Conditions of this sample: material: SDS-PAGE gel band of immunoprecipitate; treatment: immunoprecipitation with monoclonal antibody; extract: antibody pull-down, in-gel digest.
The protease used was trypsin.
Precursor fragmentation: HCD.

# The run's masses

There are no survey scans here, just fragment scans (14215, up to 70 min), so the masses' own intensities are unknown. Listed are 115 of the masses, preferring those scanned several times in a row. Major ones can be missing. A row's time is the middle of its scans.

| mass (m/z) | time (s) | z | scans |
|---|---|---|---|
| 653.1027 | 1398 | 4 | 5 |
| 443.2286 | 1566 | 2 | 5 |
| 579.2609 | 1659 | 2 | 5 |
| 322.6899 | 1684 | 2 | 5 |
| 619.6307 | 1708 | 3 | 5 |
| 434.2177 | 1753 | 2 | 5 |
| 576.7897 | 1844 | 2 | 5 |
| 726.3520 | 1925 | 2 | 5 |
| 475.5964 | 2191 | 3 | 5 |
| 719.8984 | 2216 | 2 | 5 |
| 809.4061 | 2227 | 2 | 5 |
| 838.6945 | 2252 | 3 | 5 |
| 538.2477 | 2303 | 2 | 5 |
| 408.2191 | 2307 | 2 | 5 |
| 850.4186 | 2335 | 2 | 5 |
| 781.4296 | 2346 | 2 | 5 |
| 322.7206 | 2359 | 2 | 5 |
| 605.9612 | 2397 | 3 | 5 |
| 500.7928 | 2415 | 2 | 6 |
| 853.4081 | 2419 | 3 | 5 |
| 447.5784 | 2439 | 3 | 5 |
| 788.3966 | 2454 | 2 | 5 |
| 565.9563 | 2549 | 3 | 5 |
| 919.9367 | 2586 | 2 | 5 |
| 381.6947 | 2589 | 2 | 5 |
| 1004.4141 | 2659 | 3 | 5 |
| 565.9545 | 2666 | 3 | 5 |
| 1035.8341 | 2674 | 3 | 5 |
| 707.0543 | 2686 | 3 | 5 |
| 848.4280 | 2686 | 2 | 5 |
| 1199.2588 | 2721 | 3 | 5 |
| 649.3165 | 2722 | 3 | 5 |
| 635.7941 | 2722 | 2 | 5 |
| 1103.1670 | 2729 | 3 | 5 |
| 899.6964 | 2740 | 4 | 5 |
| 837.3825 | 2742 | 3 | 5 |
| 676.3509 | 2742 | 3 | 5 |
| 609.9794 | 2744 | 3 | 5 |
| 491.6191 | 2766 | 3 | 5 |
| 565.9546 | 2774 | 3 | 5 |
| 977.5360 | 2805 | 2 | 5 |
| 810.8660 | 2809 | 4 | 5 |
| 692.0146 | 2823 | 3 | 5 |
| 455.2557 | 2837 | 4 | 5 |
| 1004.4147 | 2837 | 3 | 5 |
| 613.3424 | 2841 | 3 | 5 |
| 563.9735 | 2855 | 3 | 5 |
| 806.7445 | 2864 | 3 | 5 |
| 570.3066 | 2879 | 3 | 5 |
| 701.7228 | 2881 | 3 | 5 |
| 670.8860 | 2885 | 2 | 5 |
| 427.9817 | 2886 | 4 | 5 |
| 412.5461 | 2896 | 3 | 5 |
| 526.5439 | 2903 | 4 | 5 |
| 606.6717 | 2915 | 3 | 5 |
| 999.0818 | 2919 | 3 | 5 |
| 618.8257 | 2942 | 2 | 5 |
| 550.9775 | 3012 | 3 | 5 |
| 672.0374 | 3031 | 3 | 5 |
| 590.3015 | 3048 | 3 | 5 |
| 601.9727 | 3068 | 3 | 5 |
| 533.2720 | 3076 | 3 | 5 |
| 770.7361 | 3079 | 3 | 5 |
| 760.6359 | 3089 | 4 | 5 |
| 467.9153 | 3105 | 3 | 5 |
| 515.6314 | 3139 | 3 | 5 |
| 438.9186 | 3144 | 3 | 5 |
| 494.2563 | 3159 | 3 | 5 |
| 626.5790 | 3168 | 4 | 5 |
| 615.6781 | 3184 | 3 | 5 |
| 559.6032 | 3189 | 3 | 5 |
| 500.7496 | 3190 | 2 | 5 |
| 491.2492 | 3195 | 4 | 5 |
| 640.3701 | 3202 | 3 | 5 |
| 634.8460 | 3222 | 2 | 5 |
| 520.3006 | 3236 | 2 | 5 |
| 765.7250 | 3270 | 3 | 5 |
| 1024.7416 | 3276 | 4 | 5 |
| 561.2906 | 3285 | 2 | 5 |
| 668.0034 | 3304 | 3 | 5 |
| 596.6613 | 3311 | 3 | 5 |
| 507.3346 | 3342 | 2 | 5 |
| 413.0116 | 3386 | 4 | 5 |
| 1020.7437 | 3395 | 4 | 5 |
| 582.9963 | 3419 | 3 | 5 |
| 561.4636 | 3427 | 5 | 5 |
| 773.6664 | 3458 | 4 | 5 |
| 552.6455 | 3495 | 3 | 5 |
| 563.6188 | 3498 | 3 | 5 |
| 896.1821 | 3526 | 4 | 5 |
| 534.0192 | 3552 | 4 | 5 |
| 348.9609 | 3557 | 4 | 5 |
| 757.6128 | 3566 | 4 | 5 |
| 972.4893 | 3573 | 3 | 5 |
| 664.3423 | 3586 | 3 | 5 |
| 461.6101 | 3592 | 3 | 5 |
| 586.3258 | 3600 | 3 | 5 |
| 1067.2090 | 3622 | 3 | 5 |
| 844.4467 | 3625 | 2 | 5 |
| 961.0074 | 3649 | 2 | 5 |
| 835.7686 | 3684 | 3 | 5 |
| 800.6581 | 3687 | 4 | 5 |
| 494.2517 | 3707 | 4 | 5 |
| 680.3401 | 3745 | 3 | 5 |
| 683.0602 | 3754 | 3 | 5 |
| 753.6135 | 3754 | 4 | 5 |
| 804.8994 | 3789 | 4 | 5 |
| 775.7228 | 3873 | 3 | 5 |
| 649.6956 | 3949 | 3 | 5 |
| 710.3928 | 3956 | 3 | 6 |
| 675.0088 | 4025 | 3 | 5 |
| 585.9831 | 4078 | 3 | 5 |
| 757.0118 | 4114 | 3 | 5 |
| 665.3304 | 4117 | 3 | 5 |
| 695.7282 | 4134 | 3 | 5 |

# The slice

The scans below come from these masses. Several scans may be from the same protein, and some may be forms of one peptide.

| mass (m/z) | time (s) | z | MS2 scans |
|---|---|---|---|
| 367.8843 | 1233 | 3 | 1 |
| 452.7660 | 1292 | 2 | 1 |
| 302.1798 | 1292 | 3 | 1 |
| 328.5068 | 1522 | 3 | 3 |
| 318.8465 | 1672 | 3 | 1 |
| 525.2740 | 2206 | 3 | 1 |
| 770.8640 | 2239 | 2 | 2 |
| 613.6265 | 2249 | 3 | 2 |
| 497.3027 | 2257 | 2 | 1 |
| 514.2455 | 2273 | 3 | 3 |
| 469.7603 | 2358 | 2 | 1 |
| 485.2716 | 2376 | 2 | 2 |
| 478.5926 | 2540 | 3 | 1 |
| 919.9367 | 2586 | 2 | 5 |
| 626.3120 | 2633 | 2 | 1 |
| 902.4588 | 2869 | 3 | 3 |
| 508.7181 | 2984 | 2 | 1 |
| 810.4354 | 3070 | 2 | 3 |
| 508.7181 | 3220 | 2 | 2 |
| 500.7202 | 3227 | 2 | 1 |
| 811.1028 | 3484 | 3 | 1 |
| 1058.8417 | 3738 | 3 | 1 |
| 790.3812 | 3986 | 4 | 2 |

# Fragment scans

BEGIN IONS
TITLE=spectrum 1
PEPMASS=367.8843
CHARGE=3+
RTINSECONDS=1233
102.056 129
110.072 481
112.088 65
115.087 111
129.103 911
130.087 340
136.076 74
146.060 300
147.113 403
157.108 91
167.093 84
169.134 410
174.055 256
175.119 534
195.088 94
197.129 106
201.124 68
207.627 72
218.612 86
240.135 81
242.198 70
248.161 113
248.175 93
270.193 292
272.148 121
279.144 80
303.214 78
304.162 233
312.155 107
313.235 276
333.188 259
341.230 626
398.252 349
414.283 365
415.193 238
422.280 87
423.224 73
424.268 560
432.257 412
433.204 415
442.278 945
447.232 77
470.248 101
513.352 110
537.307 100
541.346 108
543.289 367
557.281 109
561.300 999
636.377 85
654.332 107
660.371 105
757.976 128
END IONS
Candidate sequences:
1) RLATVEERK	secure
Fragment matches:
102.056	immonium E
112.088	immonium R-NH3
129.103	y1-H2O
130.087	y1-NH3
147.113	y1
201.124	internal TV
207.627	y3-H2O^2+
242.198	a2
270.193	b2
272.148	y4-H2O^2+
303.214	y2
313.235	a3
341.230	b3
414.283	a4
415.193	internal EER
424.268	b4-H2O
432.257	y3
442.278	b4
513.352	a5
541.346	b5
543.289	y4-H2O
561.300	y4
660.371	y5

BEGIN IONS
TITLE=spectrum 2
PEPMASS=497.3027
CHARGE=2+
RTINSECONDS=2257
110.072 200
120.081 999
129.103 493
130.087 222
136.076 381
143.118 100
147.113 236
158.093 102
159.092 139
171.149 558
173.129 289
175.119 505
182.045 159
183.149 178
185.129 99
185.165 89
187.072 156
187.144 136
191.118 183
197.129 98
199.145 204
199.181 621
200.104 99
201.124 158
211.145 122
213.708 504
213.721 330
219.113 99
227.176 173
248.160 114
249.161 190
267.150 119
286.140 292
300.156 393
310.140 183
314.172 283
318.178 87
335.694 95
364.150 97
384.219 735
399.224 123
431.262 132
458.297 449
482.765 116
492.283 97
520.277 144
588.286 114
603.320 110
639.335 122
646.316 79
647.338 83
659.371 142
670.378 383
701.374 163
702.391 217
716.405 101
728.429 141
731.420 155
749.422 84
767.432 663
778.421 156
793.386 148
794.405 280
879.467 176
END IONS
Candidate sequences:
1) IIPPDPITK	secure
Fragment matches:
129.103	y1-H2O
130.087	y1-NH3
147.113	y1
199.181	a2
227.176	b2
248.160	y2
310.140	internal PPD
335.694	y6^2+
384.219	y7^2+
458.297	y4
520.277	internal PPDPI
670.378	y6
728.429	b7-H2O
749.422	y7-H2O
767.432	y7

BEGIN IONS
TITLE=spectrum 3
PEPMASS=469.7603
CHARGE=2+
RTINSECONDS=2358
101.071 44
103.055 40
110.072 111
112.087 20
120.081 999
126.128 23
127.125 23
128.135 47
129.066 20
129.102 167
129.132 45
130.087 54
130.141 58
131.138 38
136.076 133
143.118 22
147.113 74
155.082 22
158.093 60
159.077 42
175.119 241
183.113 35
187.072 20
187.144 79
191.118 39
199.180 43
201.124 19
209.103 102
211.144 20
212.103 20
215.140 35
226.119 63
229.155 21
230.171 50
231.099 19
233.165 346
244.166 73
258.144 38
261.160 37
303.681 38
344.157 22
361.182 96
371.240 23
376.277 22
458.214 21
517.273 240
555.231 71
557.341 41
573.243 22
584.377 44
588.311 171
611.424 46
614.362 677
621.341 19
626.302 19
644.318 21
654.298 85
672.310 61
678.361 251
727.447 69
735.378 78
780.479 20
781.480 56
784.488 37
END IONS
Candidate sequences:
1) FLGSVIM[Oxidation]R	probable
Fragment matches:
112.087	immonium R-NH3
120.081	immonium F
158.093	y1-NH3
175.119	y1
233.165	a2
258.144	internal LGS
261.160	b2
371.240	y3-CH4SO
517.273	y4-NH3
557.341	y5-CH4SO
614.362	y6-CH4SO
621.341	y5
678.361	y6
727.447	y7-CH4SO

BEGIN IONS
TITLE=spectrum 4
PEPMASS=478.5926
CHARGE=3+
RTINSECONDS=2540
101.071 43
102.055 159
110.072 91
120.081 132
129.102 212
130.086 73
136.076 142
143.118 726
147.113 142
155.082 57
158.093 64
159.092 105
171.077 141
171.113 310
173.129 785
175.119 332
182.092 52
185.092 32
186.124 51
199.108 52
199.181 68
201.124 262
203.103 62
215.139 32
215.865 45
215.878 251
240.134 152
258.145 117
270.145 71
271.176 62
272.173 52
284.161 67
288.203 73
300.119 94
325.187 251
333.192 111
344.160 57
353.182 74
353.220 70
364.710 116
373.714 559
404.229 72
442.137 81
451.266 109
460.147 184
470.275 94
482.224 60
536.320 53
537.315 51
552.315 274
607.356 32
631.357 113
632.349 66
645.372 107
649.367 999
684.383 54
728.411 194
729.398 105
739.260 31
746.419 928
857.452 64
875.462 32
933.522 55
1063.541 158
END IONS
Candidate sequences:
1) AVSISTEPPTYLR	secure
Fragment matches:
102.055	immonium E
136.076	immonium Y
143.118	a2
158.093	y1-NH3
171.113	b2
173.129	internal SI-CO
175.119	y1
199.108	internal PT
201.124	internal SI
240.134	b3-H2O
258.145	b3
271.176	y2-NH3
288.203	y2
325.187	y5^2+
353.220	b4-H2O
364.710	y6-H2O^2+
373.714	y6^2+
451.266	y3
552.315	y4
631.357	y5-H2O
649.367	y5
728.411	y6-H2O
729.398	y6-NH3
746.419	y6
857.452	y7-H2O
875.462	y7
1063.541	y9

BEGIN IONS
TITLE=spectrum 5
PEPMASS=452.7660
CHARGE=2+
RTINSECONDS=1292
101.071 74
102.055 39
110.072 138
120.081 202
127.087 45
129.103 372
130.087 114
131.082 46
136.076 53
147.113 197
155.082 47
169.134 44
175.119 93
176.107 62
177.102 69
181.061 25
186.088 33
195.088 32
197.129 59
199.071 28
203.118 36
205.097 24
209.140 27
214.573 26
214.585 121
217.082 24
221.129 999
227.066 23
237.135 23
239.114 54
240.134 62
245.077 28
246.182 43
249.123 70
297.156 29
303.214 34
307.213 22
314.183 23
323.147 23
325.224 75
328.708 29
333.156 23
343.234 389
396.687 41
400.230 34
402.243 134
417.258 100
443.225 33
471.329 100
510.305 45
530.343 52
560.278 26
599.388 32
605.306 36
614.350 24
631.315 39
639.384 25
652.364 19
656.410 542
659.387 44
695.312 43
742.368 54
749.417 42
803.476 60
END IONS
Candidate sequences:
1) TFGQKPVK	secure
Fragment matches:
101.071	immonium Q
120.081	immonium F
129.103	y1-H2O
130.087	y1-NH3
147.113	y1
169.134	internal PV-CO
177.102	internal FG-CO
186.088	internal GQ
197.129	internal PV
205.097	internal FG
221.129	a2
246.182	y2
249.123	b2
314.183	internal GQK
325.224	y3-H2O
328.708	y6^2+
333.156	internal FGQ
343.234	y3
402.243	y7^2+
471.329	y4
599.388	y5
639.384	y6-NH3
656.410	y6
803.476	y7

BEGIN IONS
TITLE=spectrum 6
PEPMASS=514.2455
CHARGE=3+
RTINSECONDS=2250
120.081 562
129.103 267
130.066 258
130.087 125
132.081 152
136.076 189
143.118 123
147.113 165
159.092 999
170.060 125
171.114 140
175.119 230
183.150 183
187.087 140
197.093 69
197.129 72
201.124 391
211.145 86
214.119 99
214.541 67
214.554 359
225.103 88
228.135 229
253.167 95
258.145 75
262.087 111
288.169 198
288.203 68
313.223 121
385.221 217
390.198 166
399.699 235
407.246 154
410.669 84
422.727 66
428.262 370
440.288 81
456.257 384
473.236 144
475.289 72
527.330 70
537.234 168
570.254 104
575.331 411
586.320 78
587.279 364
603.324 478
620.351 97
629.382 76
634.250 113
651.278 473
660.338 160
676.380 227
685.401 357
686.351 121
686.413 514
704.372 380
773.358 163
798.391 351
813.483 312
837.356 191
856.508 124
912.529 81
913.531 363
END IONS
Candidate sequences:
1) LRDAFTWNM[Oxidation]NEK	secure
Fragment matches:
120.081	immonium F
129.103	y1-H2O
130.087	y1-NH3
147.113	y1
159.092	immonium W
187.087	y3-NH3^2+
253.167	b2-NH3
258.145	y2-H2O
385.221	b3
390.198	y3
410.669	y6-NH3^2+
428.262	a4
456.257	b4
473.236	y4-CH4SO
537.234	y4
575.331	a5
587.279	y5-CH4SO
603.324	b5
634.250	y5-NH3
651.278	y5
676.380	a6
704.372	b6
773.358	y6-CH4SO
837.356	y6

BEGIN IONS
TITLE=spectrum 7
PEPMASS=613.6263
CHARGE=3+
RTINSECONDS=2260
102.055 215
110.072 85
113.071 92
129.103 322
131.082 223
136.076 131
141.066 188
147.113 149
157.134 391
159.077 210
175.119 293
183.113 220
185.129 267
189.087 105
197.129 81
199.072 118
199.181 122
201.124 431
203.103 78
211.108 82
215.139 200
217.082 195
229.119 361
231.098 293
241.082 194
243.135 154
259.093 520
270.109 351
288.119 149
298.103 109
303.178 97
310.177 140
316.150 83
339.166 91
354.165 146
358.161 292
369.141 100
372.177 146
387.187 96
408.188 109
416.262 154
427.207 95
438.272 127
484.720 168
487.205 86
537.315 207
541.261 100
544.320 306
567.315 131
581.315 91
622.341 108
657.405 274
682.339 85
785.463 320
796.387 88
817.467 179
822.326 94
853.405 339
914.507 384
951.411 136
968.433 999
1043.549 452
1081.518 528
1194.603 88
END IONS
Candidate sequences:
1) ASEVEEILDGNDEKYK	secure
Fragment matches:
102.055	immonium E
129.103	y1-H2O
131.082	a2
136.076	immonium Y
141.066	b2-H2O
147.113	y1
159.077	b2
270.109	b3-H2O
288.119	b3
310.177	y2
316.150	internal SEV
354.165	internal EEI-H2O
358.161	internal EVE
372.177	internal EEI
387.187	b4
427.207	y7^2+
438.272	y3
484.720	y8^2+
487.205	internal EVEE
541.261	y9^2+
567.315	y4
682.339	y5
796.387	y6
853.405	y7
951.411	y8-NH3
968.433	y8
1081.518	y9
1194.603	y10

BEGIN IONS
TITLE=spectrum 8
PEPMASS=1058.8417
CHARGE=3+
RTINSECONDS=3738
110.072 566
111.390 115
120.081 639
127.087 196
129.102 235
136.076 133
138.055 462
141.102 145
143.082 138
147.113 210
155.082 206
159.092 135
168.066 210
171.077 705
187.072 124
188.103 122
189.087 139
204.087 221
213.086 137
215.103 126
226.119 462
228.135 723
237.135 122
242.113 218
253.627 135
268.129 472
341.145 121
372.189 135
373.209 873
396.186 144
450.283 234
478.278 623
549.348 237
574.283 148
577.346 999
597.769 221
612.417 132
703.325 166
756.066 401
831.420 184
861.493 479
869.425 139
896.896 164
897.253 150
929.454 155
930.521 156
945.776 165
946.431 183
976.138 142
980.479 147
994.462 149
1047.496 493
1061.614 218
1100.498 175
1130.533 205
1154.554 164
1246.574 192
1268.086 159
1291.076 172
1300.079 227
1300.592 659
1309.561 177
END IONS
Candidate sequences:
1) LNIHVGNISLVDQFEWDM[Oxidation]SEKENSPEK	secure
Fragment matches:
110.072	immonium H
120.081	immonium F
129.102	y1-H2O
147.113	y1
159.092	immonium W
215.103	internal VD
228.135	b2
237.135	internal HV
372.189	internal KEN
373.209	y3
450.283	a4
478.278	b4
549.348	a5
574.283	y5
577.346	b5
597.769	y10^2+
703.325	y6
831.420	y7
861.493	b8
930.521	b9-H2O
1047.496	y9
1061.614	b10
1130.533	y10-CH4SO
1291.076	y22-NH3^2+
1309.561	y11

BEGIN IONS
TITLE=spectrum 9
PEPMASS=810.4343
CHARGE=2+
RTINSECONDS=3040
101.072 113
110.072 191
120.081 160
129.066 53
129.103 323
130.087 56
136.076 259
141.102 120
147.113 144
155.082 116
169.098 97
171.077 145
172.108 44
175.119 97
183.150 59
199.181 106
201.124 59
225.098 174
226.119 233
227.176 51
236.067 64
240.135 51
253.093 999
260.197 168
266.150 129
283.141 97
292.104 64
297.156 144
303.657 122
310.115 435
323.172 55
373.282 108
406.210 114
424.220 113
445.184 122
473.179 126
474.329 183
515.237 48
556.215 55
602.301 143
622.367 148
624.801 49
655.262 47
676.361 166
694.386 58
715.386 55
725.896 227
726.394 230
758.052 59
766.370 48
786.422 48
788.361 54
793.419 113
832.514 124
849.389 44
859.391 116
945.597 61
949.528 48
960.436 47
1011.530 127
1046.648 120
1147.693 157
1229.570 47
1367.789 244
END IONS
Candidate sequences:
1) DHGYTTLATSVTLLK	secure
Fragment matches:
110.072	immonium H
129.103	y1-H2O
130.087	y1-NH3
136.076	immonium Y
147.113	y1
199.181	internal LL-CO
201.124	internal VT
225.098	a2
227.176	internal LL
253.093	b2
260.197	y2
292.104	b3-H2O
310.115	b3
373.282	y3
445.184	a4
473.179	b4
474.329	y4
515.237	b10-H2O^2+
556.215	b5-H2O
788.361	b7
832.514	y8
859.391	b8
945.597	y9
960.436	b9
1046.648	y10
1147.693	y11
1229.570	b12-H2O
1367.789	y13

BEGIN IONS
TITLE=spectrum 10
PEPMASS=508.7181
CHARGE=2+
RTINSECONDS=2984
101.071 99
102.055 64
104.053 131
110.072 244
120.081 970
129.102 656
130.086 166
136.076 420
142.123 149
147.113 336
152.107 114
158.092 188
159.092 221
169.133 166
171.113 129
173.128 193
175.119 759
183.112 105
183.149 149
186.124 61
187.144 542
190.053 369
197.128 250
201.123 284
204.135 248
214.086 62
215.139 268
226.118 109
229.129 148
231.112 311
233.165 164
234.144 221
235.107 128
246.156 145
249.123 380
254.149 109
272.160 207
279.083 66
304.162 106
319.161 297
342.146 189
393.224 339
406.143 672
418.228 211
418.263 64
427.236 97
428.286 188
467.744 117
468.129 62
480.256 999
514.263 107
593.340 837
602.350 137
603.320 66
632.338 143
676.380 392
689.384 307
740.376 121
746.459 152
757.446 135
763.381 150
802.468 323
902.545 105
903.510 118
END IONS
Candidate sequences:
1) [Acetyl]-M[Oxidation]MM[Oxidation]MALSK	uncertain
2) [Acetyl]-M[Oxidation]M[Oxidation]MMALSK	outside chance
3) [Acetyl]-M[Oxidation]MMM[Oxidation]ALSK	outside chance
Fragment matches for the first candidate:
104.053	immonium M
129.102	y1-H2O
130.086	y1-NH3
147.113	y1
190.053	b1
201.123	y4-NH3^2+
234.144	y2
418.263	y4
468.129	b3
763.381	y7-CH4SO
Apparently also in the isolation window: EFM[Oxidation]LSFAR, charge 2, m/z 508.75; its peaks: y1 175.119, y2 246.156, y3 393.224, y4 480.256, y5 593.340, y6 740.376

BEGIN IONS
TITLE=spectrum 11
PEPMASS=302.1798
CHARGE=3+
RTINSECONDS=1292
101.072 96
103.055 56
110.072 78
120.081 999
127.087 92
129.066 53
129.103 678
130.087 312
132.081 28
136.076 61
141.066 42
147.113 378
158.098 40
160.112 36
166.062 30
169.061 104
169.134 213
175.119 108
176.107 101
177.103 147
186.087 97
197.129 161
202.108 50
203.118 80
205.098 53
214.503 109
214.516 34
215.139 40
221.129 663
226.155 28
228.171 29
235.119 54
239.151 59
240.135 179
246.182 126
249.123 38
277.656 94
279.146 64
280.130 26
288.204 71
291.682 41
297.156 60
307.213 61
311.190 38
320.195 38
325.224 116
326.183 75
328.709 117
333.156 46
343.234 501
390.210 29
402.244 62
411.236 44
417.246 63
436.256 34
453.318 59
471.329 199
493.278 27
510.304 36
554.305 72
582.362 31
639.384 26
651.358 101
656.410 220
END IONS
Same neutral mass as scan 5, at another charge and at about the same time. The peaks in common include that scan's b2, y1, y2, y3, y4, y6, y6^2+ and y7^2+.
Candidate sequences:
1) TFGQKPVK	secure
Fragment matches:
101.072	immonium Q
120.081	immonium F
129.103	y1-H2O
130.087	y1-NH3
147.113	y1
169.134	internal PV-CO
177.103	internal FG-CO
186.087	internal GQ
197.129	internal PV
205.098	internal FG
221.129	a2
226.155	internal KP
228.171	y2-H2O
246.182	y2
249.123	b2
291.682	y5-NH3^2+
320.195	y6-NH3^2+
325.224	y3-H2O
328.709	y6^2+
333.156	internal FGQ
343.234	y3
402.244	y7^2+
411.236	internal GQKP
453.318	y4-H2O
471.329	y4
582.362	y5-NH3
639.384	y6-NH3
656.410	y6

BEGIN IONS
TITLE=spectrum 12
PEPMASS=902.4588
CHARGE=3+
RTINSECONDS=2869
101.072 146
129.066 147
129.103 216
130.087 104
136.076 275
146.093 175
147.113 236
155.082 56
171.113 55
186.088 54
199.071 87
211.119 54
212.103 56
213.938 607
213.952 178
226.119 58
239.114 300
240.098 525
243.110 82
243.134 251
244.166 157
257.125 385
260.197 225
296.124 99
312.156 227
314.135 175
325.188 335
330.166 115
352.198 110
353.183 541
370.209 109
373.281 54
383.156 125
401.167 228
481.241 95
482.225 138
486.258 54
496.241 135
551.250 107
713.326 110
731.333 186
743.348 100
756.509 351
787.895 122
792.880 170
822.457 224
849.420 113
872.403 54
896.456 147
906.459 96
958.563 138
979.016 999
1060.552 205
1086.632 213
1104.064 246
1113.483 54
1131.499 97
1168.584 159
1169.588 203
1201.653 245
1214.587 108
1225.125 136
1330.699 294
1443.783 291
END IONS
Candidate sequences:
1) QQIESYPTDSILEDQSDQRVIIK	secure
Fragment matches:
101.072	a1
129.103	y1-H2O
130.087	y1-NH3
136.076	immonium Y
147.113	y1
239.114	b2-H2O
240.098	b2-NH3
243.134	internal IE
257.125	b2
260.197	y2
296.124	internal PTD-H2O
312.156	internal IES-H2O
314.135	internal PTD
330.166	internal IES
352.198	b3-H2O
353.183	b3-NH3
370.209	b3
373.281	y3
401.167	internal PTDS
481.241	b4-H2O
482.225	b4-NH3
731.333	b6-H2O
756.509	y6
822.457	y14^2+
896.456	precursor-H2O^3+
958.563	y8
979.016	y17^2+
1060.552	y18^2+
1086.632	y9
1104.064	y19^2+
1131.499	b10-H2O
1168.584	y20^2+
1201.653	y10
1214.587	b21-H2O^2+
1225.125	y21^2+
1330.699	y11
1443.783	y12

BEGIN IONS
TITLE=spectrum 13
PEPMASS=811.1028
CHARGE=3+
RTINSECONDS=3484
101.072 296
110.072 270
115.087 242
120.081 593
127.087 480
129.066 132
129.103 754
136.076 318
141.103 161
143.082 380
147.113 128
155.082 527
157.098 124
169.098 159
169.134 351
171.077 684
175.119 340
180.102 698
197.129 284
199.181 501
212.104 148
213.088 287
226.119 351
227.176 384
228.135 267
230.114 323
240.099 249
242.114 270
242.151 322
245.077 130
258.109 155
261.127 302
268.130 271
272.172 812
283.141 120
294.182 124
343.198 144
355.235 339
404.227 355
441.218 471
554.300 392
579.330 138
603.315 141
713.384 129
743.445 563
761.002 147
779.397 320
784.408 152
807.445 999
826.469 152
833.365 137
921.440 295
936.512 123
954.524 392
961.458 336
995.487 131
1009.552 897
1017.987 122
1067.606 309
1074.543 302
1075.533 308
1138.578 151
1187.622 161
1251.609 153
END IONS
Candidate sequences:
1) IIQQETLQLINSNEPGVIM[Oxidation]FK	secure
Fragment matches:
101.072	immonium Q
120.081	immonium F
129.103	y1-H2O
147.113	y1
199.181	a2
227.176	b2
294.182	y2
343.198	internal TLQ
355.235	b3
404.227	y7^2+
441.218	y3
554.300	y4
713.384	b6
743.445	y7-CH4SO
807.445	y7
826.469	b7
936.512	b8-H2O
954.524	b8
1067.606	b9
1251.609	y11

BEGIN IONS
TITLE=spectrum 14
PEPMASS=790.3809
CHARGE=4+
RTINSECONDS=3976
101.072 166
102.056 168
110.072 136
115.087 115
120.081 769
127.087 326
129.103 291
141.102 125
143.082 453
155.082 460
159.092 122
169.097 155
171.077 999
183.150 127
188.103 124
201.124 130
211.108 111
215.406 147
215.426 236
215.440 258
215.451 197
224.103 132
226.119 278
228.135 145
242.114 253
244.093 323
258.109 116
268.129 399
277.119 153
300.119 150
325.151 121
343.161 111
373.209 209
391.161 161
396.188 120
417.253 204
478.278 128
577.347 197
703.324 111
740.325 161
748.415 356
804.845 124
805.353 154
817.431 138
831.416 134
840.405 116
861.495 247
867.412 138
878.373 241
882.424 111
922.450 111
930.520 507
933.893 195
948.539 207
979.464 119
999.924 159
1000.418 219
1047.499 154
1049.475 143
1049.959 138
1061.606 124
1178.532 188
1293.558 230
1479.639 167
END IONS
Against scan 8, the neutral mass is about 16.01 Da lighter. The peaks in common include scan 8's b4, b5, b8, b10, y3, y6, y7 and y9. Moved by the same mass: that scan's y11 to 1293.558.
Candidate sequences:
1) LNIHVGNISLVDQFEWDMSEKENSPEK	secure
Fragment matches:
101.072	immonium Q
102.056	immonium E
110.072	immonium H
120.081	immonium F
129.103	y1-H2O
159.092	immonium W
211.108	b2-NH3
228.135	b2
343.161	y6-H2O^2+
373.209	y3
391.161	internal DQF
478.278	b4
577.347	b5
703.324	y6
740.325	y12^2+
748.415	b7
804.845	y13^2+
805.353	y13^2+ isotope
831.416	y7
861.495	b8
878.373	y14^2+
930.520	b9-H2O
933.893	y15-NH3^2+
948.539	b9
999.924	y16^2+
1000.418	y16^2+ isotope
1047.499	y9
1049.475	y17^2+
1061.606	b10
1178.532	y10
1293.558	y11
1479.639	y12

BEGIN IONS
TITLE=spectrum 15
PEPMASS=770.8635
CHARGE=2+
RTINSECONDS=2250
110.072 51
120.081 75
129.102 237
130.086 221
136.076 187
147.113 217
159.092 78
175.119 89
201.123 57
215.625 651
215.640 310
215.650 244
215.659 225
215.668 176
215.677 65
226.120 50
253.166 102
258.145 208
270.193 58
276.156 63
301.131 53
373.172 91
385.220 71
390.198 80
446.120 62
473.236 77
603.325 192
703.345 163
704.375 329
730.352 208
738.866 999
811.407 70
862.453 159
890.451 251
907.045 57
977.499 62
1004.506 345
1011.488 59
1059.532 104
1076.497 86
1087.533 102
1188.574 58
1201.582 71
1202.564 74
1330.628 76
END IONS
The same neutral mass as scan 6, at another charge and at about the same time. Shared peaks include that scan's b3, b5, b6, y1 and y3.
Candidate sequences:
1) LRDAFTWNM[Oxidation]NEK	secure
Fragment matches:
120.081	immonium F
129.102	y1-H2O
130.086	y1-NH3
147.113	y1
159.092	immonium W
253.166	b2-NH3
258.145	y2-H2O
270.193	b2
276.156	y2
373.172	y3-NH3
385.220	b3
390.198	y3
473.236	y4-CH4SO
603.325	b5
704.375	b6
738.866	precursor-CH4SO^2+
862.453	a7
890.451	b7
1087.533	b9-CH4SO
1201.582	b10-CH4SO

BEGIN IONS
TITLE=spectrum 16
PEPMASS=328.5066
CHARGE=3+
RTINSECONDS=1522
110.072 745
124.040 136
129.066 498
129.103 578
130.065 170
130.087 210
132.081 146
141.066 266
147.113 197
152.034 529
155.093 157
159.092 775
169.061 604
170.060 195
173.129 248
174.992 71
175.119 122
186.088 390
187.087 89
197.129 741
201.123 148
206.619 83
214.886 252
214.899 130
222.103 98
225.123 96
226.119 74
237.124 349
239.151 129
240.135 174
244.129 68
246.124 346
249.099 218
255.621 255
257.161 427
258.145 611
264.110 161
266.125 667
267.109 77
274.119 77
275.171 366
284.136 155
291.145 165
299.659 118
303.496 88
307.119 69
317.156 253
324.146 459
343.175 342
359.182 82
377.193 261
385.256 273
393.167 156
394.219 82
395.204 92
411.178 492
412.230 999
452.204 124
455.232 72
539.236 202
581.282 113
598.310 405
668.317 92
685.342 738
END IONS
Candidate sequences:
1) GQLSWHQK	secure
Fragment matches:
110.072	immonium H
129.103	y1-H2O
130.087	y1-NH3
147.113	y1
159.092	immonium W
169.061	b2-NH3
173.129	internal LS-CO
186.088	b2
201.123	internal LS
206.619	y3^2+
246.124	internal SW-CO
257.161	y2-H2O
258.145	y2-NH3
266.125	internal HQ
274.119	internal SW
275.171	y2
291.145	y4-NH3^2+
299.659	y4^2+
324.146	internal WH
343.175	y5^2+
393.167	internal SWH-H2O
394.219	y3-H2O
395.204	y3-NH3
411.178	internal SWH
412.230	y3
452.204	internal WHQ
455.232	y7-NH3^2+
539.236	internal SWHQ
581.282	y4-NH3
598.310	y4
668.317	y5-NH3
685.342	y5

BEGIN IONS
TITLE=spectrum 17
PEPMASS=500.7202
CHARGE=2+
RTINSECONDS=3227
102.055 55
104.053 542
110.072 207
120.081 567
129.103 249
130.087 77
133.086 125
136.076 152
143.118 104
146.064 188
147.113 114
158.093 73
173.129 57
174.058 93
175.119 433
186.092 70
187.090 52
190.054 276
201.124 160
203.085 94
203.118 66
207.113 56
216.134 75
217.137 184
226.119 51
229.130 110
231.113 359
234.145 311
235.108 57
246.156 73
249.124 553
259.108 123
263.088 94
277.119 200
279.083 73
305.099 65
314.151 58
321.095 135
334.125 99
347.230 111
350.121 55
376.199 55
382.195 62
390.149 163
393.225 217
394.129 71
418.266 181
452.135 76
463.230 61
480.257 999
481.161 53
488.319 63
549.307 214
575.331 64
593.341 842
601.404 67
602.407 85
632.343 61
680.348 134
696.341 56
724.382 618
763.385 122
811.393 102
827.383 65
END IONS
Candidate sequences:
1) [Acetyl]-M[Oxidation]MMMALSK	uncertain
2) [Acetyl]-MM[Oxidation]MMALSK	uncertain
3) [Acetyl]-MMM[Oxidation]MALSK	outside chance
Fragment matches for the first candidate:
104.053	immonium M
129.103	y1-H2O
130.087	y1-NH3
147.113	y1
190.054	b1
201.124	y4-NH3^2+
216.134	y2-H2O
234.145	y2
321.095	b2
334.125	internal MMA
347.230	y3
394.129	internal MMM
418.266	y4
452.135	b3
549.307	y5
680.348	y6
811.393	y7
Apparently also in the isolation window: EFMLSFAR, charge 2, m/z 500.75; its peaks: y1 175.119, y2 246.156, b2 277.119, y3 393.225, y4 480.257, y5 593.341, y6 724.382

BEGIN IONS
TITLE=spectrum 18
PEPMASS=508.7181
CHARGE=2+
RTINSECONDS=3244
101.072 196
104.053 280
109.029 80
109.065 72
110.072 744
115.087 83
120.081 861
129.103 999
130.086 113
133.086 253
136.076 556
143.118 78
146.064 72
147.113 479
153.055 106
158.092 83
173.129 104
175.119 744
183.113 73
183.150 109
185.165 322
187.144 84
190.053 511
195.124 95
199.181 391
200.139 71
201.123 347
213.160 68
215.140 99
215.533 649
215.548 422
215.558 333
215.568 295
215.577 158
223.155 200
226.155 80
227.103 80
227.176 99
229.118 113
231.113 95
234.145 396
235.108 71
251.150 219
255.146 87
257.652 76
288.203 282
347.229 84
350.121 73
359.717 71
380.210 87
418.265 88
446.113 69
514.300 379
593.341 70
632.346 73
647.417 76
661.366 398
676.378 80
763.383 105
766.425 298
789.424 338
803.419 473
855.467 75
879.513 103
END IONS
Candidate sequences:
1) [Acetyl]-M[Oxidation]MMM[Oxidation]ALSK	outside chance
2) [Acetyl]-M[Oxidation]MM[Oxidation]MALSK	outside chance
3) [Acetyl]-M[Oxidation]M[Oxidation]MMALSK	outside chance
Fragment matches for the first candidate:
104.053	immonium M
129.103	y1-H2O
130.086	y1-NH3
147.113	y1
190.053	b1
201.123	y4-NH3^2+
234.145	y2
347.229	y3
418.265	y4
632.346	y6-CH4SO
763.383	y7-CH4SO

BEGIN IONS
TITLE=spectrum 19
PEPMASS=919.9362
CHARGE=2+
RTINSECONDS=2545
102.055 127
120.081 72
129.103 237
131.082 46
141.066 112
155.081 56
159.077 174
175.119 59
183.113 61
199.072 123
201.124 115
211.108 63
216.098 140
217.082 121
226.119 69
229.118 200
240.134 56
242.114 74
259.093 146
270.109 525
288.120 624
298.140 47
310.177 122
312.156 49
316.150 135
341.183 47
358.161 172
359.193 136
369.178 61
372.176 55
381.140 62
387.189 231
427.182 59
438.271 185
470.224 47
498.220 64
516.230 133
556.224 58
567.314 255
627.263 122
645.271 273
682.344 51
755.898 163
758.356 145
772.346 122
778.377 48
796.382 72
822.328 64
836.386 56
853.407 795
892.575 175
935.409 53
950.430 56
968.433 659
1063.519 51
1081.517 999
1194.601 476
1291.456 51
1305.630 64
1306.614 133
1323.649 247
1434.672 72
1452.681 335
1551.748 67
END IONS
The same neutral mass as scan 7, at another charge, but 5 min later. Shared peaks include that scan's y3, y4, y5, y6, y7, y8, y9 and y10.
Candidate sequences:
1) ASEVEEILDGNDEKYK	secure
Fragment matches:
102.055	immonium E
129.103	y1-H2O
131.082	a2
141.066	b2-H2O
159.077	b2
199.072	internal SE-H2O
201.124	internal EV-CO
211.108	internal EV-H2O
217.082	internal SE
229.118	internal EV
259.093	internal EE
270.109	b3-H2O
288.120	b3
298.140	internal SEV-H2O
310.177	y2
316.150	internal SEV
358.161	internal EVE
359.193	a4
369.178	b4-H2O
372.176	internal EEI
387.189	b4
438.271	y3
498.220	b5-H2O
516.230	b5
567.314	y4
627.263	b6-H2O
645.271	b6
682.344	y5
758.356	b7
778.377	y6-H2O
796.382	y6
836.386	y7-NH3
853.407	y7
950.430	y8-H2O
968.433	y8
1081.517	y9
1194.601	y10
1305.630	y11-H2O
1306.614	y11-NH3
1323.649	y11
1434.672	y12-H2O
1452.681	y12
1551.748	y13

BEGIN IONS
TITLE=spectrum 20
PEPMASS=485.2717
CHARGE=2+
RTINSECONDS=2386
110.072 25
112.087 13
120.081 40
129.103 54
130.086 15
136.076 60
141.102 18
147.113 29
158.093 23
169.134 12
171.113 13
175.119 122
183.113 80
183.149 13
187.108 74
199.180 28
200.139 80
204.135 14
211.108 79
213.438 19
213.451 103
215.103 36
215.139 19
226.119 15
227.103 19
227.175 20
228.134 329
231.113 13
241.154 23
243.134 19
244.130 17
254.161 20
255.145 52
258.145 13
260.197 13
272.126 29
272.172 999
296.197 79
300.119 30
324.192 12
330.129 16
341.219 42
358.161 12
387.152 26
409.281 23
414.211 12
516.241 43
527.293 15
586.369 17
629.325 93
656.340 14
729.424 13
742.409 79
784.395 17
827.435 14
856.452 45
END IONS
Candidate sequences:
1) LNILEDPR	secure
Fragment matches:
112.087	immonium R-NH3
158.093	y1-NH3
175.119	y1
199.180	internal IL-CO
200.139	a2
211.108	b2-NH3
215.139	internal LE-CO
227.175	internal IL
228.134	b2
243.134	internal LE
254.161	y2-H2O
255.145	y2-NH3
272.172	y2
324.192	b3-NH3
341.219	b3
358.161	internal LED
516.241	y4
629.325	y5
742.409	y6
856.452	y7

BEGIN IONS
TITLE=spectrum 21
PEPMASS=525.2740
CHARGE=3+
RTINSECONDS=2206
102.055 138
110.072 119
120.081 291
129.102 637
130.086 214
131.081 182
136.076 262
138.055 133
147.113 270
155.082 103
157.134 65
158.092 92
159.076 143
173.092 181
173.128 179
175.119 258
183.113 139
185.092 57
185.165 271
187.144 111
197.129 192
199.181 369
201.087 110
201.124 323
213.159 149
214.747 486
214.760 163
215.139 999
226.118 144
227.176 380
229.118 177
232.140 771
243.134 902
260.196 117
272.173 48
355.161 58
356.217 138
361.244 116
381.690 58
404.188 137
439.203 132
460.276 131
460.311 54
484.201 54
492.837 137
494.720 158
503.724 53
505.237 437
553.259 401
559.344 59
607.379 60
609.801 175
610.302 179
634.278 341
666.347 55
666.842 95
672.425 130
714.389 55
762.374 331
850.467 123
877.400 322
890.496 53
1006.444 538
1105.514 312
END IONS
Candidate sequences:
1) LEILVEDKETGDGR	secure
Fragment matches:
102.055	immonium E
131.081	internal TG-CO
158.092	y1-NH3
159.076	internal TG
175.119	y1
185.165	internal LV-CO
199.181	internal IL-CO
201.124	internal VE-CO
213.159	internal LV
215.139	a2
227.176	internal IL
229.118	internal VE
232.140	y2
243.134	b2
356.217	b3
381.690	y7^2+
404.188	y4
439.203	y8^2+
494.720	y9-H2O^2+
503.724	y9^2+
505.237	y5
553.259	y10^2+
609.801	y11^2+
610.302	y11^2+ isotope
634.278	y6
666.347	y12^2+
762.374	y7
877.400	y8
1006.444	y9
1105.514	y10

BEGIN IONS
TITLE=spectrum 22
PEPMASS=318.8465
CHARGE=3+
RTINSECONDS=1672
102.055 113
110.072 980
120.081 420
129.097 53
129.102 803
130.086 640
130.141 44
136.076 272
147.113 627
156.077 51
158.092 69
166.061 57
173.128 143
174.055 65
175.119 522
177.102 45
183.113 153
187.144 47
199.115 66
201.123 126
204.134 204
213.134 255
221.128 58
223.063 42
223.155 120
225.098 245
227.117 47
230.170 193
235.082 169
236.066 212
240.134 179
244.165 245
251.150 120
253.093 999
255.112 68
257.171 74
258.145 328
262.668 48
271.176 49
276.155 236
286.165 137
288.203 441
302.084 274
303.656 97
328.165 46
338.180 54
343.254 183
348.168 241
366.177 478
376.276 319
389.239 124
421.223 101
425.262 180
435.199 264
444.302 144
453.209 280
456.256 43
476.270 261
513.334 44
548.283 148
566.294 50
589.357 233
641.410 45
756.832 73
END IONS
Candidate sequences:
1) IDHLSIEK	secure
Fragment matches:
102.055	immonium E
110.072	immonium H
129.102	y1-H2O
130.086	y1-NH3
147.113	y1
201.123	a2
240.134	b4^2+
258.145	y2-H2O
276.155	y2
338.180	a3
348.168	b3-H2O
366.177	b3
389.239	y3
421.223	y7^2+
453.209	internal DHLS
476.270	y4
548.283	b5-H2O
566.294	b5
589.357	y5

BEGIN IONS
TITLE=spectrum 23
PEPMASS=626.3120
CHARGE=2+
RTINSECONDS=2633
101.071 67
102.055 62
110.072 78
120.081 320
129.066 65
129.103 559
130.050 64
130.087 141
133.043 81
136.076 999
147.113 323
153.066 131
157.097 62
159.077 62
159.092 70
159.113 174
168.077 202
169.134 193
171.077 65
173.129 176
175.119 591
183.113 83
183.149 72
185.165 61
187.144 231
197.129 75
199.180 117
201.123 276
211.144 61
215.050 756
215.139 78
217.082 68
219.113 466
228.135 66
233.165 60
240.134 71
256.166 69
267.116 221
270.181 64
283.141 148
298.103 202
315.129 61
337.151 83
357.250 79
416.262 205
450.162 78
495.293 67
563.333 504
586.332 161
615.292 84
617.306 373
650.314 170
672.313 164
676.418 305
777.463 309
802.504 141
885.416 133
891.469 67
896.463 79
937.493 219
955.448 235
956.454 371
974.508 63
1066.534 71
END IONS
Candidate sequences:
1) QGEC[Carbamidomethyl]TIFAAVR	secure
Fragment matches:
101.071	a1
102.055	immonium E
120.081	immonium F
133.043	immonium C(cam)
168.077	b2-H2O
175.119	y1
298.103	b3-NH3
315.129	b3
416.262	y4
563.333	y5
617.306	precursor-H2O^2+
676.418	y6
777.463	y7
937.493	y8
1066.534	y9

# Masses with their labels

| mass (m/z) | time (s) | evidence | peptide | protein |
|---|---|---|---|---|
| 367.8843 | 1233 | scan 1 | RLATVEERK | SMARCB1 (or a close relative) |
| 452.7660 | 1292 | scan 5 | TFGQKPVK | SMARCB1 |
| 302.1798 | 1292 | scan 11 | TFGQKPVK | SMARCB1 |
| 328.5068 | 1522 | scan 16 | GQLSWHQK | SMARCB1 |
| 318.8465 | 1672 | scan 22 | IDHLSIEK | MED14 |
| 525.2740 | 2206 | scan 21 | LEILVEDKETGDGR | MED14 |
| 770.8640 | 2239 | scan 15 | LRDAFTWNM[Oxidation]NEK | SMARCB1 (or a close relative) |
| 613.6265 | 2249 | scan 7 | ASEVEEILDGNDEKYK | SMARCB1 |
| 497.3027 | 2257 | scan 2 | IIPPDPITK | MED14 |
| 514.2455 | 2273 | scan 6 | LRDAFTWNM[Oxidation]NEK | SMARCB1 (or a close relative) |
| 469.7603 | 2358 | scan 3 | FLGSVIM[Oxidation]R | MED14 |
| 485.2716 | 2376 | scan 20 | LNILEDPR | DPF1 |
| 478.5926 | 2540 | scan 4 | AVSISTEPPTYLR | SMARCB1 |
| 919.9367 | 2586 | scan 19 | ASEVEEILDGNDEKYK | SMARCB1 |
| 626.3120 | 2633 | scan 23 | QGEC[Carbamidomethyl]TIFAAVR | MED14 |
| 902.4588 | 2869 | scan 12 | QQIESYPTDSILEDQSDQRVIIK | SMARCB1 |
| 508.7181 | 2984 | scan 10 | [Acetyl]-M[Oxidation]MM[Oxidation]MALSK (site uncertain) | SMARCB1 |
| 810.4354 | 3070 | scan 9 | DHGYTTLATSVTLLK | SMARCB1 (or a close relative) |
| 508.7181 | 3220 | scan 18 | [Acetyl]-M[Oxidation]MMM[Oxidation]ALSK (site uncertain) | SMARCB1 |
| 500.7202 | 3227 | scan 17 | [Acetyl]-M[Oxidation]MMMALSK (site uncertain) | SMARCB1 |
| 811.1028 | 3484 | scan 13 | IIQQETLQLINSNEPGVIM[Oxidation]FK | MED14 |
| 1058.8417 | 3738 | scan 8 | LNIHVGNISLVDQFEWDM[Oxidation]SEKENSPEK | SMARCB1 (or a close relative) |
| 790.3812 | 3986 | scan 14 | LNIHVGNISLVDQFEWDMSEKENSPEK | SMARCB1 (or a close relative) |

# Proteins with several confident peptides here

- Scans 1, 4, 5, 6, 7, 8, 9, 10, 11, 12, 14, 15, 16, 17, 18 and 19: 10 peptides of SWI/SNF-related matrix-associated actin-dependent regulator of chromatin subfamily B member 1 (SMARCB1, Q12824, Homo sapiens). These scans cover residues 1-16, 53-61, 78-121, 200-211, 243-292 and 317-324 of its 385 residues. 4 of the peptides could also come from a close relative.
- Scans 2, 3, 13, 21, 22 and 23: 6 peptides of Mediator of RNA polymerase II transcription subunit 14 (MED14, O60244, Homo sapiens). These scans cover residues 177-185, 250-263, 392-399, 1210-1217, 1223-1243 and 1430-1440 of its 1454 residues.